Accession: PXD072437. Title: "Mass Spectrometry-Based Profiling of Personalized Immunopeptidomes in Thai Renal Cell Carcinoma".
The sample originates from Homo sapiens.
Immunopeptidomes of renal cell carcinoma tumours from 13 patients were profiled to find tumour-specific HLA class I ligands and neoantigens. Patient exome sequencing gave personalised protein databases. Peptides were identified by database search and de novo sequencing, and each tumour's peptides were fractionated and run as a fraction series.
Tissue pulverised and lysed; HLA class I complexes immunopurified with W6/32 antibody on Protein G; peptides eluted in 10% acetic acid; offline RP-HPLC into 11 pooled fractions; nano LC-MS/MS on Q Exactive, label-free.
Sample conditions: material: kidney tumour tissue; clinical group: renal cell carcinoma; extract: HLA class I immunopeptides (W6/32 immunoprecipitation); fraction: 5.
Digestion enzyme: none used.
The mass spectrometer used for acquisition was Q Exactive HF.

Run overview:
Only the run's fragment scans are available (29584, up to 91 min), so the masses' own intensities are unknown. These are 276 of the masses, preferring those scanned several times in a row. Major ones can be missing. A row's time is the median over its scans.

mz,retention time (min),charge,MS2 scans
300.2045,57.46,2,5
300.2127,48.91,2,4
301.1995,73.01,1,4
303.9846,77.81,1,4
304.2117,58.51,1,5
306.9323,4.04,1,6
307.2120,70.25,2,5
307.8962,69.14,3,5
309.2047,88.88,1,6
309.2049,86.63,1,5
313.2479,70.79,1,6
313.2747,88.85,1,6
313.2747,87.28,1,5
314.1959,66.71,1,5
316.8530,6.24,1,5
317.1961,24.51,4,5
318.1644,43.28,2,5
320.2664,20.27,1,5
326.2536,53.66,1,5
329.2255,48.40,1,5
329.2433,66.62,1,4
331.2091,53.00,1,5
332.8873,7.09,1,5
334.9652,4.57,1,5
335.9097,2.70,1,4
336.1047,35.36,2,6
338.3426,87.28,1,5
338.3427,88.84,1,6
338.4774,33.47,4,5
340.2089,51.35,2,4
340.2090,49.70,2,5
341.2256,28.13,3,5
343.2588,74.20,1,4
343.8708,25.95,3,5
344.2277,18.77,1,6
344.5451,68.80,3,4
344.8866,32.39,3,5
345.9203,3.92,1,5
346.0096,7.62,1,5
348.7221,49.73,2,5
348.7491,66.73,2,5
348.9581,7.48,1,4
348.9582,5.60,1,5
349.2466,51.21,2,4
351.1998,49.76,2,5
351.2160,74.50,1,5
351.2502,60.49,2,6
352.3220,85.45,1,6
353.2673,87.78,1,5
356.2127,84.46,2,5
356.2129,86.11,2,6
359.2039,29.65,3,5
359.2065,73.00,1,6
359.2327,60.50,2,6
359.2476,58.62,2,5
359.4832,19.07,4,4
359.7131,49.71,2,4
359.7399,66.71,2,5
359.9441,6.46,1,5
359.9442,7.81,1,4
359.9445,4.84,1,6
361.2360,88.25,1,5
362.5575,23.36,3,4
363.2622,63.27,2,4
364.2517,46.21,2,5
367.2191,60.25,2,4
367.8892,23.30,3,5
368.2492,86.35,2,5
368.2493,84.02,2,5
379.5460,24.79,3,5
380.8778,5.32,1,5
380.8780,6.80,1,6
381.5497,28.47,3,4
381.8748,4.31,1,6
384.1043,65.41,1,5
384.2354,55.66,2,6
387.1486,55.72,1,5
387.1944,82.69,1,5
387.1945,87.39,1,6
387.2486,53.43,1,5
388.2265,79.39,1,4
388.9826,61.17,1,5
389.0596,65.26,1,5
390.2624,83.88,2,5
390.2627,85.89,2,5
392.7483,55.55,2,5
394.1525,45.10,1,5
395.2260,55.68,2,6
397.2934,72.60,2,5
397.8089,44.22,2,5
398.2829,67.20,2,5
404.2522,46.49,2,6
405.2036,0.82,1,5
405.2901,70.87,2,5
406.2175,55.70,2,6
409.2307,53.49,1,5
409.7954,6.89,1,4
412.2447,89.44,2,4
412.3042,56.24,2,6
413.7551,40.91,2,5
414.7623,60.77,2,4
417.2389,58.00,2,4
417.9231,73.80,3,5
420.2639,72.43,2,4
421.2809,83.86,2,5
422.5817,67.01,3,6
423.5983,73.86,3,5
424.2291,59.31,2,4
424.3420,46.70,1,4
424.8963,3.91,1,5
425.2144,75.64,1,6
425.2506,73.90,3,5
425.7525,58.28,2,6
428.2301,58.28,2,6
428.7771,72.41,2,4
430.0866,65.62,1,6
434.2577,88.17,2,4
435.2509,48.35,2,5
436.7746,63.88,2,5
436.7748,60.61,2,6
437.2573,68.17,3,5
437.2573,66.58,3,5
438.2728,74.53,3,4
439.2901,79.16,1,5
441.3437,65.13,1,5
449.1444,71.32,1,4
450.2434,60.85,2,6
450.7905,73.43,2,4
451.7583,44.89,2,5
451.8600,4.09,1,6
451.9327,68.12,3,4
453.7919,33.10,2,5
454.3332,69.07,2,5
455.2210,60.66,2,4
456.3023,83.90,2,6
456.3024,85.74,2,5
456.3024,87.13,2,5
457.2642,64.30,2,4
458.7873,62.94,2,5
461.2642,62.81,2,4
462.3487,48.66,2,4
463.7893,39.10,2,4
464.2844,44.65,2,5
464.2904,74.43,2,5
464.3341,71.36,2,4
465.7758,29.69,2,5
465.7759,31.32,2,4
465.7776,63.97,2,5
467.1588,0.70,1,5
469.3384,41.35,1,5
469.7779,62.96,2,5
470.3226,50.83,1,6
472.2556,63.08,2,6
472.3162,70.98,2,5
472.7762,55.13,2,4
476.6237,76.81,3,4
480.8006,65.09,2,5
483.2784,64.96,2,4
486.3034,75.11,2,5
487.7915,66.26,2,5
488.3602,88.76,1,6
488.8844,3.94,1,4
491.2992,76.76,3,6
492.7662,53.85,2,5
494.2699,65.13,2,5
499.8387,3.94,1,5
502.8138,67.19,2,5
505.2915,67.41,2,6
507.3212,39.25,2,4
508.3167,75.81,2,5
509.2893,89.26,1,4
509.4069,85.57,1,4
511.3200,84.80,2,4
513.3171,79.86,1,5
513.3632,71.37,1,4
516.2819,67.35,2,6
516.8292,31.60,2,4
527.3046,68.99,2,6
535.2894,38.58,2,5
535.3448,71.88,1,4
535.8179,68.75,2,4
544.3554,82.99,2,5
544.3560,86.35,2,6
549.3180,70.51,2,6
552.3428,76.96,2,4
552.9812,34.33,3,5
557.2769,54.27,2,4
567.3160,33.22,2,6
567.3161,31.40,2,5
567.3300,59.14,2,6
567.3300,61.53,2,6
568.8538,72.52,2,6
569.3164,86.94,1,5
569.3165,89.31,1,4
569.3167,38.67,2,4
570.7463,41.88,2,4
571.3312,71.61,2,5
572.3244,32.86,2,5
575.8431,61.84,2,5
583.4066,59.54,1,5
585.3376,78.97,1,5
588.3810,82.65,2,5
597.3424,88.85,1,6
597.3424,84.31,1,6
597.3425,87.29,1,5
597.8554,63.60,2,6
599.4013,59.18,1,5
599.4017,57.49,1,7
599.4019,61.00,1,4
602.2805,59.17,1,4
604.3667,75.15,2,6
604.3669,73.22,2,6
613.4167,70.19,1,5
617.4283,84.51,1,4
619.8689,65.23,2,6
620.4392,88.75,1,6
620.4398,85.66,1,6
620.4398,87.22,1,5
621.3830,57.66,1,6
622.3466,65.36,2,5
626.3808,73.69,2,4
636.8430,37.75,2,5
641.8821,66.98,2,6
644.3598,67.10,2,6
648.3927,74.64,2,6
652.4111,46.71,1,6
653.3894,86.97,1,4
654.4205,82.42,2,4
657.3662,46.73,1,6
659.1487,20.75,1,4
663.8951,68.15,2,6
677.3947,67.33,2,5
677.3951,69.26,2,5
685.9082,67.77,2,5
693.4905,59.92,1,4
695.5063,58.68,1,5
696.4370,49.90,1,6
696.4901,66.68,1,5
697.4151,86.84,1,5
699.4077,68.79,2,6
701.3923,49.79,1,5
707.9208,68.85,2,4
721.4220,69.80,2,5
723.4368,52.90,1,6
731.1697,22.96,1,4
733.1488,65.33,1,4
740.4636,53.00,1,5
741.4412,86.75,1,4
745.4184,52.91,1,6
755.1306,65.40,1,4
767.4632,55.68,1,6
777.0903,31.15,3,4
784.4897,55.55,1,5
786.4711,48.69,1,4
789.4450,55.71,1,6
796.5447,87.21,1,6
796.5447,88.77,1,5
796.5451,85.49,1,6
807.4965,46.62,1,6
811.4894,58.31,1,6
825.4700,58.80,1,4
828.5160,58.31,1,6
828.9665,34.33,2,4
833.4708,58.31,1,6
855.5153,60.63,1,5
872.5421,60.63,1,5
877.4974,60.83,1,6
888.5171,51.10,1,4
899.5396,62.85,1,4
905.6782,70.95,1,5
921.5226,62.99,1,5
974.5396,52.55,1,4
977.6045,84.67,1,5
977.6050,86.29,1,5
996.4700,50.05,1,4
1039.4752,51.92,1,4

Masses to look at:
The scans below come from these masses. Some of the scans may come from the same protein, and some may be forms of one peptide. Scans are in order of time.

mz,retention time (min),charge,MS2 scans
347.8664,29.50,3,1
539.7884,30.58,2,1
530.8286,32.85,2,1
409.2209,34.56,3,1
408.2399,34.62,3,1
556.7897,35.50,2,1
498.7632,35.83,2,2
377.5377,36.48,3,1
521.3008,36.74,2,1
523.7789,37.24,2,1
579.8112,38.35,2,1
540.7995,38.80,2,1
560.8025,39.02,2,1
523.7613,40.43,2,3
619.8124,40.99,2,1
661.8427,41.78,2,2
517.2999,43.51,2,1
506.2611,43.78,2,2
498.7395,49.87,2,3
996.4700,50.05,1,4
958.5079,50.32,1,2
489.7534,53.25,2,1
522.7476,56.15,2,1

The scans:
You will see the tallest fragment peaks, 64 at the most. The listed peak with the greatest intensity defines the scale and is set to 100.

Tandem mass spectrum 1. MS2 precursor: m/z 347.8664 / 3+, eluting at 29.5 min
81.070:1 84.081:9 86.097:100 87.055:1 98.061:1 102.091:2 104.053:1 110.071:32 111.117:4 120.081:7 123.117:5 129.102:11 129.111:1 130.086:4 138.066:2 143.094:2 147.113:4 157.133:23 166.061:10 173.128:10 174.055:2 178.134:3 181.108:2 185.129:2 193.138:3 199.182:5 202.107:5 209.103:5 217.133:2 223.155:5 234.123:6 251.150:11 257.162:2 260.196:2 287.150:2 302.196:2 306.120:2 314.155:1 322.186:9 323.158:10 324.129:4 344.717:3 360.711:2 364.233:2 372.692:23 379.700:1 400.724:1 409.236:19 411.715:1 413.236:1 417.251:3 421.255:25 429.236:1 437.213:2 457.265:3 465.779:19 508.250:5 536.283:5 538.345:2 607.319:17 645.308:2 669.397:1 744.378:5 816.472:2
Peaks accounted for: 421.255 is y3 +FRV, 536.283 is y4 +D, 607.319 is y5 +A, 744.378 is y6 +H, 372.692 is y6²⁺, 429.236 is y7²⁺ +L, 185.129 is b2 +AL, 257.162 is y2-NH3, 157.133 is a2, 181.108 is int. HA-CO, 209.103 is int. HA, 223.155 is int. LH-CO, 251.150 is int. LH, 322.186 is int. LHA, 324.129 is int. HAD, 364.233 is int. LLH, 437.213 is int. LHAD, 86.097 is imm. L/I, 110.071 is imm. H, 120.081 is imm. F
Candidate sequences:
1) ALLHADFRV (prob. 0.95)

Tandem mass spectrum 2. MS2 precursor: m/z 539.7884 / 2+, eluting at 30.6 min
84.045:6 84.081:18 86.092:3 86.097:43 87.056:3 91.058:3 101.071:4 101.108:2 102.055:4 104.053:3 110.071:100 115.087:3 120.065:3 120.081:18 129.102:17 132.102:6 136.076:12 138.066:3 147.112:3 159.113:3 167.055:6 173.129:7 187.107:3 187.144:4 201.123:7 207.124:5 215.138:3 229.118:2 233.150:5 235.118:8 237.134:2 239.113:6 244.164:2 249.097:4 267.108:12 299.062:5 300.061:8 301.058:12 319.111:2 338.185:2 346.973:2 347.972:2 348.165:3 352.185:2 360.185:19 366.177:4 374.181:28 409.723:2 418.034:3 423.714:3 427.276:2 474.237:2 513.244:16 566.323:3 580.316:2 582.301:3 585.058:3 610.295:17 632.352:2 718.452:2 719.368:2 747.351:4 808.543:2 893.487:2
Peaks accounted for: 132.102 is y1 +L, 233.150 is y2 +T, 566.323 is y5 +PHV, 267.108 is b2 +HE, 366.177 is b3 +V, 513.244 is b4 +F, 610.295 is b5 +P, 747.351 is b6 +H, 374.181 is b6²⁺, 423.714 is b7²⁺ +V, 474.237 is b8²⁺ +T, 215.138 is y2-H2O, 249.097 is b2-H2O, 348.165 is b3-H2O, 239.113 is a2, 338.185 is a3, 582.301 is a5, 173.129 is int. VT-CO, 201.123 is int. VT, 207.124 is int. PH-CO, 229.118 is int. EV, 235.118 is int. PH, 237.134 is int. HV, 84.045 is imm. E-H2O, 86.097 is imm. L/I, 102.055 is imm. E, 110.071 is imm. H, 120.081 is imm. F
Candidate sequences:
1) HEVFPHVTL (prob. 0.99)

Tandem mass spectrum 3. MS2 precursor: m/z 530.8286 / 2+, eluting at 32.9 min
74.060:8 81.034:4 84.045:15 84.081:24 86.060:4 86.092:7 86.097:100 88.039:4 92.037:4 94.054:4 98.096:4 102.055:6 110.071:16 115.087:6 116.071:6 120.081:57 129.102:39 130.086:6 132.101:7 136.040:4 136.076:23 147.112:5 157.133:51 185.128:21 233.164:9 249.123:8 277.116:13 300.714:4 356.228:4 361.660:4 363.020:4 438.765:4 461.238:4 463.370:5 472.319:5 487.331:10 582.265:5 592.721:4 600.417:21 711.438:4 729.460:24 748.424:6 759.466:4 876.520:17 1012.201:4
Peaks accounted for: 147.112 is y1 +K, 487.331 is y4 +ALR, 600.417 is y5 +I, 300.714 is y5²⁺, 729.460 is y6 +E, 876.520 is y7 +F, 438.765 is y7²⁺, 185.128 is b2 +AL, 461.238 is b4 +FE, 129.102 is y1-H2O, 130.086 is y1-NH3, 356.228 is y6-H2O²⁺, 157.133 is a2, 249.123 is int. FE-CO, 277.116 is int. FE, 84.045 is imm. E-H2O, 84.081 is imm. K-NH3, 86.097 is imm. L/I, 102.055 is imm. E, 120.081 is imm. F
Candidate sequences:
1) ALFEIALRK (prob. 0.99)

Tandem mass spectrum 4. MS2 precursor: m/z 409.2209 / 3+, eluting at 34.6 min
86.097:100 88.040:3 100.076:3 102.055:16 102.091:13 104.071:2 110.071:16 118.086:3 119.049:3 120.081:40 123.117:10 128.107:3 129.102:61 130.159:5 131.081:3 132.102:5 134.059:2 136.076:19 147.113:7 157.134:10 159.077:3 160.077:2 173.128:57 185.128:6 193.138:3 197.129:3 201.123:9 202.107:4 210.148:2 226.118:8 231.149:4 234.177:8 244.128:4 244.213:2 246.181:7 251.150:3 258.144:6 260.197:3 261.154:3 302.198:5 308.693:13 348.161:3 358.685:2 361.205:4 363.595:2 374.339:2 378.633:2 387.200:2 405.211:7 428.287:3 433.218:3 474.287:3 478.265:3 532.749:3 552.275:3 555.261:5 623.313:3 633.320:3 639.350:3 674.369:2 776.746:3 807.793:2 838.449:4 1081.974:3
Peaks accounted for: 118.086 is y1 +V, 246.181 is y2 +K, 361.205 is y3 +D, 474.287 is y4 +L, 674.369 is y6 +AE, 258.144 is b2 +KE, 405.211 is b3 +F, 552.275 is b4 +F, 623.313 is b5 +A, 433.218 is b7²⁺ +EL, 100.076 is y1-H2O, 387.200 is b3-H2O, 86.097 is imm. L/I, 88.040 is imm. D, 102.055 is imm. E, 120.081 is imm. F
Candidate sequences:
1) KEFFAELDKV (prob. 0.99)

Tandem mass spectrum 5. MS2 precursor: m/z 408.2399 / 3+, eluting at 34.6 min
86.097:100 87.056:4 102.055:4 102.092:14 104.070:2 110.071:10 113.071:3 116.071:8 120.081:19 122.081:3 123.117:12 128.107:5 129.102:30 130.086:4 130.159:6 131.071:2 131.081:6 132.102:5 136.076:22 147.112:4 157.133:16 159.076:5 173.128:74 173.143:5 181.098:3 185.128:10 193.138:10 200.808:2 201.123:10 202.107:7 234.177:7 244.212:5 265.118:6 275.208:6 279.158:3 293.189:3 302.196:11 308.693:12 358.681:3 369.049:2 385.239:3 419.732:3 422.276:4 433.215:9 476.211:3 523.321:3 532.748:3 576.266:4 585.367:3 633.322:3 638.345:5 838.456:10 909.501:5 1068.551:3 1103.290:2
Peaks accounted for: 147.112 is y1 +K, 275.208 is y2 +K, 422.276 is y3 +F, 523.321 is y4 +T, 638.345 is y5 +D, 838.456 is y7 +SL, 419.732 is y7²⁺, 909.501 is y8 +A, 201.123 is b2 +SI, 385.239 is b4 +LA, 585.367 is b6 +SL, 129.102 is y1-H2O, 130.086 is y1-NH3, 173.128 is a2, 131.081 is int. AS-CO, 157.133 is int. LA-CO, 159.076 is int. AS, 185.128 is int. LA, 86.097 is imm. L/I, 120.081 is imm. F
Candidate sequences:
1) SILASLDTFKK (prob. 0.99)

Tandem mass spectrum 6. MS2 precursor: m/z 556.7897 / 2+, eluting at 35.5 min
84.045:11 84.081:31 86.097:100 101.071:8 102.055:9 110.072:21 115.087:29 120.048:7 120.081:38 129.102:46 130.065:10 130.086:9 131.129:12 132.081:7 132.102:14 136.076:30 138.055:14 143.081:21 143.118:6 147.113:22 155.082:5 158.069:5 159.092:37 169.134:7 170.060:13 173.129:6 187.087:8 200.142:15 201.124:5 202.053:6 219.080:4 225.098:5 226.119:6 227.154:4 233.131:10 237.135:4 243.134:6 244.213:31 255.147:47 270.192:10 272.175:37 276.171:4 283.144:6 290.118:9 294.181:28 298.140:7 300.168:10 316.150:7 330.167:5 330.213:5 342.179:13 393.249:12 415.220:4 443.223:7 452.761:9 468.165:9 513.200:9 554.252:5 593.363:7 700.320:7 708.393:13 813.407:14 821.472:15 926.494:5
Peaks accounted for: 255.147 is y2 +HV, 342.179 is y3 +S, 443.223 is y4 +T, 700.320 is y6 +EQ, 813.407 is y7 +L, 926.494 is y8 +L, 300.168 is b2 +WL, 237.135 is y2-H2O, 554.252 is y5-NH3, 272.175 is a2, 84.045 is imm. E-H2O, 86.097 is imm. L/I, 101.071 is imm. Q, 102.055 is imm. E, 110.072 is imm. H, 159.092 is imm. W
Candidate sequences:
1) WLLEQTSHV (prob. 0.99)

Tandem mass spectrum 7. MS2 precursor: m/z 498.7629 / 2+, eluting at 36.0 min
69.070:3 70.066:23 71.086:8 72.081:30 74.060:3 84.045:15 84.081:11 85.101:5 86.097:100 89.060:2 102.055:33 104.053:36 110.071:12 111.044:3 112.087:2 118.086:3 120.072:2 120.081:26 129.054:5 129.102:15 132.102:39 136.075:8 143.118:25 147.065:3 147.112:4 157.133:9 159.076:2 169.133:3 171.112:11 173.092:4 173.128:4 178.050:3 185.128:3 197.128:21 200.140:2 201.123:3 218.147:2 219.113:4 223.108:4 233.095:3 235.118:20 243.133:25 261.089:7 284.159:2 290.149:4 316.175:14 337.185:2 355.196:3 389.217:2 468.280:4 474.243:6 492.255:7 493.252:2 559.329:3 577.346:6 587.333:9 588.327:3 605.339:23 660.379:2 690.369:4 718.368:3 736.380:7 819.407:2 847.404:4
Peaks accounted for: 132.102 is y1 +I, 235.118 is b2 +HP, 492.255 is b5 +VSA, 605.339 is b6 +L, 736.380 is b7 +M, 243.133 is y2-H2O, 316.175 is b3-H2O, 474.243 is b5-H2O, 587.333 is b6-H2O, 718.368 is b7-H2O, 847.404 is b8-H2O, 577.346 is a6, 157.133 is int. AL-CO, 159.076 is int. SA, 169.133 is int. PV-CO, 185.128 is int. AL, 197.128 is int. PV, 233.095 is int. ME-CO, 261.089 is int. ME, 284.159 is int. PVS, 355.196 is int. PVSA, 468.280 is int. PVSAL, 70.066 is imm. P, 72.081 is imm. V, 84.045 is imm. E-H2O, 86.097 is imm. L/I, 102.055 is imm. E, 104.053 is imm. M, 110.071 is imm. H
Candidate sequences:
1) HPVSALMEI (prob. 0.99)

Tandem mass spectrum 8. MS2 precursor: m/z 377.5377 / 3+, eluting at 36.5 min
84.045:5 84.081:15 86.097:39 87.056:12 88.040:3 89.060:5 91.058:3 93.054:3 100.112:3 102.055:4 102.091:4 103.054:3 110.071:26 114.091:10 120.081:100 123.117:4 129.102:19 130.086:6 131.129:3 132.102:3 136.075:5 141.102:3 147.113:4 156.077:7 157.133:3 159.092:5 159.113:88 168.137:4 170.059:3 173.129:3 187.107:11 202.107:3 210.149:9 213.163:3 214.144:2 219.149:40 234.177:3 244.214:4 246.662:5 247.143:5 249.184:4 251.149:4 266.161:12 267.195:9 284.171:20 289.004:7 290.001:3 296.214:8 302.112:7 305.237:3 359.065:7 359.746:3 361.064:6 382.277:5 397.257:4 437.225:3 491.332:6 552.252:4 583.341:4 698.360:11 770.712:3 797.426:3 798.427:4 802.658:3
Peaks accounted for: 147.113 is y1 +K, 284.171 is y2 +H, 397.257 is y3 +I, 583.341 is y4 +W, 698.360 is y5 +D, 797.426 is y6 +V, 187.107 is b2 +SV, 129.102 is y1-H2O, 130.086 is y1-NH3, 266.161 is y2-H2O, 159.113 is a2, 219.149 is int. VF-CO, 247.143 is int. VF, 251.149 is int. IH, 302.112 is int. DW, 552.252 is int. DWIH, 84.081 is imm. K-NH3, 86.097 is imm. L/I, 88.040 is imm. D, 110.071 is imm. H, 120.081 is imm. F, 159.092 is imm. W
Candidate sequences:
1) SVFVDWIHK (prob. 0.99)

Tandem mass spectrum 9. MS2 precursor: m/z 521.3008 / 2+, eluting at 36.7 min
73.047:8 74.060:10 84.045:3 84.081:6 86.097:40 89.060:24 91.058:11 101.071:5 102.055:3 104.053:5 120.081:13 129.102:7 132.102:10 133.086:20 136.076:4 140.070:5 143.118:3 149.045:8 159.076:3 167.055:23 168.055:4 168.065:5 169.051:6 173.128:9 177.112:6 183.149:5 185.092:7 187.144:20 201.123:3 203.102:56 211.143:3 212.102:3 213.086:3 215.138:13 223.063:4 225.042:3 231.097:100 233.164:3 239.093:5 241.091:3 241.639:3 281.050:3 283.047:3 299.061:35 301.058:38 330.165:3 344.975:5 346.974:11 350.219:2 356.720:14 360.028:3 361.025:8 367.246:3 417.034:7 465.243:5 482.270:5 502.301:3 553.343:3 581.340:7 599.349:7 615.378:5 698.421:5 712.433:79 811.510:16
Peaks accounted for: 132.102 is y1 +L, 502.301 is y4 +RDV, 615.378 is y5 +L, 712.433 is y6 +P, 356.720 is y6²⁺, 231.097 is b2 +TE, 330.165 is b3 +V, 213.086 is b2-H2O, 74.060 is a1, 203.102 is a2, 183.149 is int. PL-CO, 211.143 is int. PL, 367.246 is int. PLR, 482.270 is int. PLRD, 581.340 is int. PLRDV, 84.045 is imm. E-H2O, 86.097 is imm. L/I, 102.055 is imm. E
Candidate sequences:
1) TEVPLRDVL (prob. 0.98)

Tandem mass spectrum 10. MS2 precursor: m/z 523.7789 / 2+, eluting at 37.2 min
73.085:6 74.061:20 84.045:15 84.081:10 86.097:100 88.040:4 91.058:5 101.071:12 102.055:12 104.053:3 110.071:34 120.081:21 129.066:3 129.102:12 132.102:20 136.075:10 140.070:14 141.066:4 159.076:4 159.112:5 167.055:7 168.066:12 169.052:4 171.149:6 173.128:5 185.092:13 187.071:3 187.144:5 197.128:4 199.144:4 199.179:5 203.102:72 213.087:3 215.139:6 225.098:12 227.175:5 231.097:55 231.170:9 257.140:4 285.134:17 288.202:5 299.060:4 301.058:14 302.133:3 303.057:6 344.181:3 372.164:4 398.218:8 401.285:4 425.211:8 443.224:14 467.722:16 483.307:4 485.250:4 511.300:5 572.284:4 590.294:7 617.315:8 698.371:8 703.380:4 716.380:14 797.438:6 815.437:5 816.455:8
Peaks accounted for: 132.102 is y1 +L, 443.224 is y4 +HSS, 590.294 is y5 +F, 703.380 is y6 +L, 816.455 is y7 +I, 231.097 is b2 +TE, 344.181 is b3 +I, 425.211 is y4-H2O, 572.284 is y5-H2O, 213.087 is b2-H2O, 74.061 is a1, 203.102 is a2, 199.179 is int. IL-CO, 225.098 is int. HS, 227.175 is int. IL, 257.140 is int. FH-CO, 285.134 is int. FH, 372.164 is int. FHS, 398.218 is int. LFH, 485.250 is int. LFHS, 511.300 is int. ILFH, 84.045 is imm. E-H2O, 86.097 is imm. L/I, 102.055 is imm. E, 110.071 is imm. H, 120.081 is imm. F
Candidate sequences:
1) TEILFHSSL (prob. 0.95)

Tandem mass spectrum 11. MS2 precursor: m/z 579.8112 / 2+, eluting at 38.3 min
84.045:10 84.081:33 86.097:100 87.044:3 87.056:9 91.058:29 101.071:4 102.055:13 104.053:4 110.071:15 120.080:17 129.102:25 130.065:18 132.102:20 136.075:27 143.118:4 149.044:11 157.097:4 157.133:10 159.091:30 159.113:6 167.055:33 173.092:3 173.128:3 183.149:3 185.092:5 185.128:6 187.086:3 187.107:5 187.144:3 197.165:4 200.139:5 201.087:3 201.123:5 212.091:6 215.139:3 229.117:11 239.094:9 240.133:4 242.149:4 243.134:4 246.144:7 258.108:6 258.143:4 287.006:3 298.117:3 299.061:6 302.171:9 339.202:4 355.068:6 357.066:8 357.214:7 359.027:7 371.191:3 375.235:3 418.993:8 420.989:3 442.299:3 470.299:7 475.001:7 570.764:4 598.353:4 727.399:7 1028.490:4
Peaks accounted for: 132.102 is y1 +L, 246.144 is y2 +N, 258.143 is b2 +KE, 357.214 is b3 +V, 470.299 is b4 +I, 598.353 is b5 +Q, 727.399 is b6 +E, 229.117 is y2-NH3, 240.133 is b2-H2O, 339.202 is b3-H2O, 442.299 is a4, 371.191 is int. IQE, 84.045 is imm. E-H2O, 84.081 is imm. K-NH3, 86.097 is imm. L/I, 87.056 is imm. N, 101.071 is imm. Q, 102.055 is imm. E, 159.091 is imm. W
Candidate sequences:
1) KEVIQEWNL (prob. 0.99)

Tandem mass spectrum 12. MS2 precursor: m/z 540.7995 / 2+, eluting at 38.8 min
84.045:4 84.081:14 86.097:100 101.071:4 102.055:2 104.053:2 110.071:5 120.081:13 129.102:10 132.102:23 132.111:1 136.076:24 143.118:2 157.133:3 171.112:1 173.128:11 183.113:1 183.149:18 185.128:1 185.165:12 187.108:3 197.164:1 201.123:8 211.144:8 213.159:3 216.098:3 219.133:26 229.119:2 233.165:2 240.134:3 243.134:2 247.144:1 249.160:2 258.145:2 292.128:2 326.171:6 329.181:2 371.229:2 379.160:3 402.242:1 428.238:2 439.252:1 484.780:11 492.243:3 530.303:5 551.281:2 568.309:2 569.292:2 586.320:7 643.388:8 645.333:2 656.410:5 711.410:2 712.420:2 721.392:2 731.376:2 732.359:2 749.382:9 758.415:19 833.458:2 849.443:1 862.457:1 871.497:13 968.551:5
Peaks accounted for: 132.102 is y1 +L, 219.133 is y2 +S, 258.145 is b2 +KE, 371.229 is b3 +L, 586.320 is b5 +SQ, 749.382 is b6 +Y, 201.123 is y2-H2O, 240.134 is b2-H2O, 568.309 is b5-H2O, 569.292 is b5-NH3, 731.376 is b6-H2O, 732.359 is b6-NH3, 721.392 is a6, 216.098 is int. SQ, 243.134 is int. EL, 292.128 is int. QY, 329.181 is int. LSQ, 379.160 is int. SQY, 492.243 is int. LSQY, 84.045 is imm. E-H2O, 84.081 is imm. K-NH3, 86.097 is imm. L/I, 101.071 is imm. Q, 102.055 is imm. E, 136.076 is imm. Y
Candidate sequences:
1) KELSQYISL (prob. 0.98)

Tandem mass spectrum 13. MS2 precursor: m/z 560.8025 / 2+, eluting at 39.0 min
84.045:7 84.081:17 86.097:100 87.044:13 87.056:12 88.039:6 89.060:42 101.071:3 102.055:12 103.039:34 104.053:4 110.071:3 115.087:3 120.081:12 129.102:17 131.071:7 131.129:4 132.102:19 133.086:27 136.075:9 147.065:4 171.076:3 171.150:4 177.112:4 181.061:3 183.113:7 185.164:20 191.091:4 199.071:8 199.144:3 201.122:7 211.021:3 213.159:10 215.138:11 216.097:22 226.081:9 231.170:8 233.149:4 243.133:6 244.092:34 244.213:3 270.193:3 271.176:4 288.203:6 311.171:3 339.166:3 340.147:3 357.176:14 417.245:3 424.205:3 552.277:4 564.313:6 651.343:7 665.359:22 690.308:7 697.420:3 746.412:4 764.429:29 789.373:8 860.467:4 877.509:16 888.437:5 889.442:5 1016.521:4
Peaks accounted for: 132.102 is y1 +L, 288.203 is y2 +R, 417.245 is y3 +E, 564.313 is y4 +F, 665.359 is y5 +T, 764.429 is y6 +V, 877.509 is y7 +I, 244.092 is b2 +NE, 357.176 is b3 +I, 270.193 is y2-H2O, 271.176 is y2-NH3, 746.412 is y6-H2O, 226.081 is b2-H2O, 339.166 is b3-H2O, 340.147 is b3-NH3, 87.056 is a1, 216.097 is a2, 183.113 is int. VT-H2O, 185.164 is int. IV-CO, 201.122 is int. VT, 213.159 is int. IV, 215.138 is int. EI-CO, 243.133 is int. EI, 84.045 is imm. E-H2O, 86.097 is imm. L/I, 102.055 is imm. E, 120.081 is imm. F
Candidate sequences:
1) NEIVTFERL (prob. 0.99)

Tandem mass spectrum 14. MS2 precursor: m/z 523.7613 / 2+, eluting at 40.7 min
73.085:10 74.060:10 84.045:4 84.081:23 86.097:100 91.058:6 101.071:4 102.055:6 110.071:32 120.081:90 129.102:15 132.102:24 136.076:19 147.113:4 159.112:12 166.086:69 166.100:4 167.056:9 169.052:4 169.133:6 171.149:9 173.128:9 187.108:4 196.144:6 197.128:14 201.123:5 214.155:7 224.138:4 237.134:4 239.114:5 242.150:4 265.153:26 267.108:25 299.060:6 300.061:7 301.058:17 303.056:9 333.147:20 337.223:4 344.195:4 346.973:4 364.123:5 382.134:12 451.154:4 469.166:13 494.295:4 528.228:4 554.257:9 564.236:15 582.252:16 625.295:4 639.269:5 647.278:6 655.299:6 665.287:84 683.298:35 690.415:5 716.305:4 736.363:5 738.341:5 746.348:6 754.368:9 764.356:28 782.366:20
Peaks accounted for: 166.086 is y1 +F, 265.153 is y2 +V, 267.108 is b2 +HE, 382.134 is b3 +D, 469.166 is b4 +S, 582.252 is b5 +L, 683.298 is b6 +T, 782.366 is b7 +V, 364.123 is b3-H2O, 451.154 is b4-H2O, 564.236 is b5-H2O, 665.287 is b6-H2O, 333.147 is b6-H2O²⁺, 764.356 is b7-H2O, 239.114 is a2, 554.257 is a5, 655.299 is a6, 754.368 is a7, 173.128 is int. SL-CO, 201.123 is int. SL, 74.060 is imm. T, 84.045 is imm. E-H2O, 86.097 is imm. L/I, 102.055 is imm. E, 110.071 is imm. H, 120.081 is imm. F
Candidate sequences:
1) HEDSLTVVF (prob. 0.99)

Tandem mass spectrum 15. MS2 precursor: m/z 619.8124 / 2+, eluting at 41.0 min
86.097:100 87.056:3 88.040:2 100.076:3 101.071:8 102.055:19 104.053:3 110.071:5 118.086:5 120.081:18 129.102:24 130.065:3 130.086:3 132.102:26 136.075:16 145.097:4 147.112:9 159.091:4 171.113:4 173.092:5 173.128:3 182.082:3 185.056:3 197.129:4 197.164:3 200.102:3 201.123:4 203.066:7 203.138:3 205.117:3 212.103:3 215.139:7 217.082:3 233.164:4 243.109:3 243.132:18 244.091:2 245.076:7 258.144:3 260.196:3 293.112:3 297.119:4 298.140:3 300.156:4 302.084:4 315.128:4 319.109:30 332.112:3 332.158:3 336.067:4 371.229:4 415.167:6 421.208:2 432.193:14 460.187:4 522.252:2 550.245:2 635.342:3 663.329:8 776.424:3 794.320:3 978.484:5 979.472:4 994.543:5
Peaks accounted for: 132.102 is y1 +L, 258.144 is b2 +KE, 421.208 is b3 +Y, 550.245 is b4 +E, 663.329 is b5 +L, 776.424 is b6 +L, 978.484 is b8 +SD, 243.132 is y2-H2O, 522.252 is a4, 635.342 is a5, 86.097 is imm. L/I, 88.040 is imm. D, 102.055 is imm. E, 136.075 is imm. Y
Candidate sequences:
1) KEYELLSDEL (prob. 0.99)

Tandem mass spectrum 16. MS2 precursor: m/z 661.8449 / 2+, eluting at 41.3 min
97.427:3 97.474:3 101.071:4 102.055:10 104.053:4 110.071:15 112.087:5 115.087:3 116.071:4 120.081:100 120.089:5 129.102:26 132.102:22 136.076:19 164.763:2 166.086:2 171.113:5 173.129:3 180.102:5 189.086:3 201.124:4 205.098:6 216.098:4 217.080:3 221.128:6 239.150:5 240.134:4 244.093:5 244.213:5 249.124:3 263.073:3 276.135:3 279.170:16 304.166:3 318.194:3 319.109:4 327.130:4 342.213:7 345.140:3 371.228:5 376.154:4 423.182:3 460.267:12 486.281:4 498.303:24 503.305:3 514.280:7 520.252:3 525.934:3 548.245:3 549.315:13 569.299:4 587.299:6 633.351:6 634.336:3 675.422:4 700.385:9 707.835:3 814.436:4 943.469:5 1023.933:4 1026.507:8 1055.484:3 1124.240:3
Peaks accounted for: 132.102 is y1 +L, 279.170 is y2 +F, 371.228 is b3 +KEI, 587.299 is b5 +SE, 700.385 is b6 +L, 814.436 is b7 +N, 943.469 is b8 +E, 240.134 is b2-H2O, 569.299 is b5-H2O, 1026.507 is b9-H2O, 327.130 is int. NET-H2O, 345.140 is int. NET, 102.055 is imm. E, 120.081 is imm. F
Candidate sequences:
1) KEISELNETFL (prob. 0.99)

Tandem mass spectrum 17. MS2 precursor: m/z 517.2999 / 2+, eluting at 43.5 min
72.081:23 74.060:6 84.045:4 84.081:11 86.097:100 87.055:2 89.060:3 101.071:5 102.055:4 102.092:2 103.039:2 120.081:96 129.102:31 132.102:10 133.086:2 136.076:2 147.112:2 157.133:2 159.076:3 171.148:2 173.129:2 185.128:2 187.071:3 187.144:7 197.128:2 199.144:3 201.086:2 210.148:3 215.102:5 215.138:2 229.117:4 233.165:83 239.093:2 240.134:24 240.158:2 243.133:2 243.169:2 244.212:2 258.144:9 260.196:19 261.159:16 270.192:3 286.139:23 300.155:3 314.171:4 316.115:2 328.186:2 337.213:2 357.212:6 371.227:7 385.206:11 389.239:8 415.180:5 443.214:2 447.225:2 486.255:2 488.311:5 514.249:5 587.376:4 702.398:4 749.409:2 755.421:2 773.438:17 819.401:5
Peaks accounted for: 132.102 is y1 +I, 260.196 is y2 +K, 389.239 is y3 +E, 488.311 is y4 +V, 587.376 is y5 +V, 702.398 is y6 +D, 773.438 is y7 +A, 261.159 is b2 +FI, 447.225 is b4 +AD, 243.169 is y2-NH3, 371.227 is y3-H2O, 755.421 is y7-H2O, 233.165 is a2, 157.133 is int. IA-CO, 159.076 is int. AD-CO, 171.148 is int. VV-CO, 185.128 is int. IA, 187.071 is int. AD, 199.144 is int. VV, 215.102 is int. DV, 229.117 is int. VE, 240.134 is int. EK-H2O, 258.144 is int. EK, 286.139 is int. ADV, 300.155 is int. IAD, 314.171 is int. DVV, 328.186 is int. VVE, 357.212 is int. VEK, 385.206 is int. ADVV, 443.214 is int. DVVE, 72.081 is imm. V, 84.045 is imm. E-H2O, 84.081 is imm. K-NH3, 86.097 is imm. L/I, 102.055 is imm. E, 120.081 is imm. F
Candidate sequences:
1) FIADVVEKI (prob. 0.99)

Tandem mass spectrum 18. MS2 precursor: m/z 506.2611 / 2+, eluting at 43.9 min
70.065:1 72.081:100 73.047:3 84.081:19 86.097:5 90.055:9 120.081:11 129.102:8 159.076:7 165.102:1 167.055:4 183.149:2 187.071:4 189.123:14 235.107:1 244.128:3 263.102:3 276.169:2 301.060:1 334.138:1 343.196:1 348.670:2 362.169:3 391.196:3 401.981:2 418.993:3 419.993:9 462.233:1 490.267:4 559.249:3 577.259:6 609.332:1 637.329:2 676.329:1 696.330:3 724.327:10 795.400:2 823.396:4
Peaks accounted for: 90.055 is y1 +A, 189.123 is y2 +V, 187.071 is b2 +DA, 334.138 is b3 +F, 462.233 is b4 +K, 577.259 is b5 +D, 724.327 is b6 +F, 823.396 is b7 +V, 559.249 is b5-H2O, 159.076 is a2, 696.330 is a6, 795.400 is a7, 235.107 is int. DF-CO, 244.128 is int. KD, 263.102 is int. DF, 276.169 is int. FK, 362.169 is int. DFV, 391.196 is int. FKD, 490.267 is int. KDFV, 72.081 is imm. V, 84.081 is imm. K-NH3, 120.081 is imm. F
Candidate sequences:
1) DAFKDFVVA (prob. 0.95)

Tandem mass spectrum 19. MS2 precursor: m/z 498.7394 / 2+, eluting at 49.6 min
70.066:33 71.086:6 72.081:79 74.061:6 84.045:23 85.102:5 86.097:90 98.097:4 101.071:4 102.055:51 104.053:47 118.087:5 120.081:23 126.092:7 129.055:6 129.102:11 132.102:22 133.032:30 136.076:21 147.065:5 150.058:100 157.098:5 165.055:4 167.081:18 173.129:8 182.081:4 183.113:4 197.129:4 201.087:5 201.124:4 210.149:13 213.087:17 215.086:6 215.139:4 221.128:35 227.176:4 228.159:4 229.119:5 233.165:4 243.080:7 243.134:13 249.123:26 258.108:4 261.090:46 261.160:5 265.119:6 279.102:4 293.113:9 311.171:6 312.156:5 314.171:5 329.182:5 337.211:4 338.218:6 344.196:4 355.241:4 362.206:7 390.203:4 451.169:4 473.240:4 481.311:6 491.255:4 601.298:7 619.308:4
Peaks accounted for: 150.058 is y1 +M, 279.102 is y2 +E, 249.123 is b2 +TF, 362.206 is b3 +L, 491.255 is b4 +E, 619.308 is b6 +AG, 261.090 is y2-H2O, 344.196 is b3-H2O, 473.240 is b4-H2O, 601.298 is b6-H2O, 74.061 is a1, 221.128 is a2, 129.102 is int. GV-CO, 157.098 is int. GV, 201.087 is int. EA, 201.124 is int. VE-CO, 215.139 is int. LE-CO, 229.119 is int. VE, 233.165 is int. FL-CO, 243.134 is int. LE, 258.108 is int. EAG, 261.160 is int. FL, 314.171 is int. LEA, 390.203 is int. FLE, 72.081 is imm. V, 84.045 is imm. E-H2O, 86.097 is imm. L/I, 102.055 is imm. E, 104.053 is imm. M, 120.081 is imm. F
Candidate sequences:
1) TFLEAGVEM (prob. 0.99)

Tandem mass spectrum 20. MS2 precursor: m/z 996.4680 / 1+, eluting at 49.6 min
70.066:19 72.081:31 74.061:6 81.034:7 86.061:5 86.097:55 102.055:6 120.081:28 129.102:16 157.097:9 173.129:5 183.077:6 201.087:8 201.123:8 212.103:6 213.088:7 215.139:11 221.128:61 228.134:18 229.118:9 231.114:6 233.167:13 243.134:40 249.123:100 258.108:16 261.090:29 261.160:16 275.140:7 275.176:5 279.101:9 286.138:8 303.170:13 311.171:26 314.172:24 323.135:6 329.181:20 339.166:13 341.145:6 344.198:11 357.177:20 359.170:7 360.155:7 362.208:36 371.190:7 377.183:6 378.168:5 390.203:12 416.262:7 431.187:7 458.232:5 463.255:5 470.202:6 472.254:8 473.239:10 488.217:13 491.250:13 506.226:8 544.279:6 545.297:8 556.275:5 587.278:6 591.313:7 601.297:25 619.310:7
Same neutral mass as scan 19, in a different charge state and at about the same time. The peaks in common include that scan's b2, b3, b4, b6 and y2.
Peaks accounted for: 279.101 is y2 +EM, 378.168 is y3 +V, 506.226 is y5 +AG, 249.123 is b2 +TF, 362.208 is b3 +L, 491.250 is b4 +E, 619.310 is b6 +AG, 261.090 is y2-H2O, 488.217 is y5-H2O, 473.239 is b4-H2O, 544.279 is b5-H2O, 601.297 is b6-H2O, 74.061 is a1, 221.128 is a2, 463.255 is a4, 591.313 is a6, 129.102 is int. GV-CO, 157.097 is int. GV, 183.077 is int. EA-H2O, 201.087 is int. EA, 201.123 is int. VE-CO, 215.139 is int. LE-CO, 228.134 is int. AGV, 229.118 is int. VE, 233.167 is int. FL-CO, 243.134 is int. LE, 258.108 is int. EAG, 261.160 is int. FL, 286.138 is int. GVE, 314.172 is int. LEA, 357.177 is int. EAGV, 371.190 is int. LEAG, 390.203 is int. FLE, 72.081 is imm. V, 86.097 is imm. L/I, 102.055 is imm. E, 120.081 is imm. F
Candidate sequences:
1) TFLEAGVEM (prob. 0.99)

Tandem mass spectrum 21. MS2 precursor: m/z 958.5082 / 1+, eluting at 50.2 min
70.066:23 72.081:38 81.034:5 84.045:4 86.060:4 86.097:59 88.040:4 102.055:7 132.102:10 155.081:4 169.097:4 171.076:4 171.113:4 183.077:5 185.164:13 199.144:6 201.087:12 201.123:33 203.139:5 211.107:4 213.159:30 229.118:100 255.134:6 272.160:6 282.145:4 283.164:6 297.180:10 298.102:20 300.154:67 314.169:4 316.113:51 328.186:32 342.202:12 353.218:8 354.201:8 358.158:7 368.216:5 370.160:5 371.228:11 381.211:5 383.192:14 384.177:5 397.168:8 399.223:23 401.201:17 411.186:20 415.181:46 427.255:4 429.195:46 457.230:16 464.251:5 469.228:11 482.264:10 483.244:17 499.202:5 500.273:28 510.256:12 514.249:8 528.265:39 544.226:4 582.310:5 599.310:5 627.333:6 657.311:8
Peaks accounted for: 132.102 is y1 +L, 203.139 is y2 +A, 229.118 is b2 +VE, 300.154 is b3 +A, 415.181 is b4 +D, 528.265 is b5 +L, 627.333 is b6 +V, 314.169 is y3-H2O, 397.168 is b4-H2O, 510.256 is b5-H2O, 201.123 is a2, 272.160 is a3, 500.273 is a5, 183.077 is int. EA-H2O, 185.164 is int. LV-CO, 201.087 is int. EA, 213.159 is int. LV, 298.102 is int. EAD-H2O, 316.113 is int. EAD, 328.186 is int. DLV, 342.202 is int. LVE, 399.223 is int. ADLV, 429.195 is int. EADL, 457.230 is int. DLVE, 72.081 is imm. V, 84.045 is imm. E-H2O, 86.097 is imm. L/I, 88.040 is imm. D, 102.055 is imm. E
Candidate sequences:
1) VEADLVEAL (prob. 0.95)

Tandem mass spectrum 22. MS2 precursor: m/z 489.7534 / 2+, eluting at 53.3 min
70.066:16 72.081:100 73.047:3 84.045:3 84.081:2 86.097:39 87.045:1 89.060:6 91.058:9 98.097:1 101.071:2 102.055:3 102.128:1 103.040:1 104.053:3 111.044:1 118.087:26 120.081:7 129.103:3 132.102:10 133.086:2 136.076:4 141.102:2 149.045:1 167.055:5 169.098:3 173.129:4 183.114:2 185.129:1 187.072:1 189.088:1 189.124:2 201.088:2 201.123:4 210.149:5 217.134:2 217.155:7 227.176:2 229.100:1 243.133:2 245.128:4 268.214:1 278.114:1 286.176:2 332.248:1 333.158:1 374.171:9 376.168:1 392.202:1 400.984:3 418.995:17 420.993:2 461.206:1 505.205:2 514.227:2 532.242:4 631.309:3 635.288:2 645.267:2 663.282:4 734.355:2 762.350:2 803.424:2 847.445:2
Peaks accounted for: 118.087 is y1 +V, 217.155 is y2 +V, 847.445 is y8, 229.100 is b2 +MP, 376.168 is b3 +F, 505.205 is b4 +E, 663.282 is b6 +SA, 762.350 is b7 +V, 645.267 is b6-H2O, 635.288 is a6, 734.355 is a7, 217.134 is int. PF-CO, 245.128 is int. PF, 374.171 is int. PFE, 461.206 is int. PFES, 532.242 is int. PFESA, 631.309 is int. PFESAV, 70.066 is imm. P, 72.081 is imm. V, 84.045 is imm. E-H2O, 102.055 is imm. E, 104.053 is imm. M, 120.081 is imm. F
Candidate sequences:
1) MPFESAVVV (prob. 0.99)

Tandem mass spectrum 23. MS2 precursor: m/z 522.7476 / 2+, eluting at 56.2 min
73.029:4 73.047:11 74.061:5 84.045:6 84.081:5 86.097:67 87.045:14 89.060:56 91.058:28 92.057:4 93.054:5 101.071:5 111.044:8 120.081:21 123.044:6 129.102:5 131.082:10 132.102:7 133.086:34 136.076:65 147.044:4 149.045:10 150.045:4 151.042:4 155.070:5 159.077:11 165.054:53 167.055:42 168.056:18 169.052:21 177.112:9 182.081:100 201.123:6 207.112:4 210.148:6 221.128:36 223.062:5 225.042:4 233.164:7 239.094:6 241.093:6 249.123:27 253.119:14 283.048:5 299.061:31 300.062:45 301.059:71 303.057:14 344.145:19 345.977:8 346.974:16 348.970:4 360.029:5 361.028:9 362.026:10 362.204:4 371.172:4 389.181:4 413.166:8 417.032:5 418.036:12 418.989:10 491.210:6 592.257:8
Peaks accounted for: 182.081 is y1 +Y, 253.119 is y2 +A, 249.123 is b2 +TF, 362.204 is b3 +I, 592.257 is b5 +DD, 74.061 is a1, 221.128 is a2, 344.145 is int. IDD, 491.210 is int. FIDD, 86.097 is imm. L/I, 120.081 is imm. F, 136.076 is imm. Y
Candidate sequences:
1) TFIDDISAY (prob. 0.98)

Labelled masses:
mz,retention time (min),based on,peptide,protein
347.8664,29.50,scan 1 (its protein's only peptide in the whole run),ALLHADFRV,TRMT1 (rests on one peptide)
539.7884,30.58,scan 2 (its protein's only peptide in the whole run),HEVFPHVTL,UBASH3A (rests on one peptide)
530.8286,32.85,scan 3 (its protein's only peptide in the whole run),ALFEIALRK,ASCC3 (rests on one peptide)
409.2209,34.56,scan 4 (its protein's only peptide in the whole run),KEFFAELDKV,AFF4 (rests on one peptide)
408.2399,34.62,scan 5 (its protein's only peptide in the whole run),SILASLDTFKK,ACTR1B (or a close relative) (rests on one peptide)
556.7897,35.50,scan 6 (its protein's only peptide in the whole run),WLLEQTSHV,NAT9 (rests on one peptide)
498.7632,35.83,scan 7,HPVSALMEI,SON
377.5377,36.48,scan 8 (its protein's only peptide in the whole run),SVFVDWIHK,MST1L (or a close relative) (rests on one peptide)
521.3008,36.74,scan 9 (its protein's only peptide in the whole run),TEVPLRDVL,PLCB3 (rests on one peptide)
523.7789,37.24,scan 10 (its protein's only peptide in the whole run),TEILFHSSL,NOL6 (rests on one peptide)
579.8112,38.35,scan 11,KEVIQEWNL,TLN1
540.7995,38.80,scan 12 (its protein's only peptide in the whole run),KELSQYISL,BICD1 (rests on one peptide)
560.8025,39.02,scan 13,NEIVTFERL,FXR1
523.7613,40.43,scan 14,HEDSLTVVF,FXR1
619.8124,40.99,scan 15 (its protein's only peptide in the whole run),KEYELLSDEL,KIF5B (rests on one peptide)
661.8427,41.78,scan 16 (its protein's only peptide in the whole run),KEISELNETFL,GCC2 (rests on one peptide)
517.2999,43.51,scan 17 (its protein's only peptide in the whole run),FIADVVEKI,HTRA3 (or a close relative) (rests on one peptide)
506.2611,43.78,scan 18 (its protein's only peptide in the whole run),DAFKDFVVA,KITLG (rests on one peptide)
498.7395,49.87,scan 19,TFLEAGVEM,TLN1
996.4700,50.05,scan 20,TFLEAGVEM,TLN1
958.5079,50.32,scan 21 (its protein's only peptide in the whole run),VEADLVEAL,HNRNPL (or a close relative) (rests on one peptide)
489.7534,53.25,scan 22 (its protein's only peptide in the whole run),MPFESAVVV,TBC1D9 (rests on one peptide)
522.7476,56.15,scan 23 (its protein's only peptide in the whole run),TFIDDISAY,PADI2 (rests on one peptide)

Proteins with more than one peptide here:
- Scans 11, 19 and 20: 2 peptides of Talin-1 (TLN1, Q9Y490). These scans cover residues 345-353 and 1280-1288 of its 2541 residues.
- Scans 13 and 14: 2 peptides of RNA-binding protein FXR1 (FXR1, P51114). These scans cover residues 24-32 and 104-112 of its 621 residues.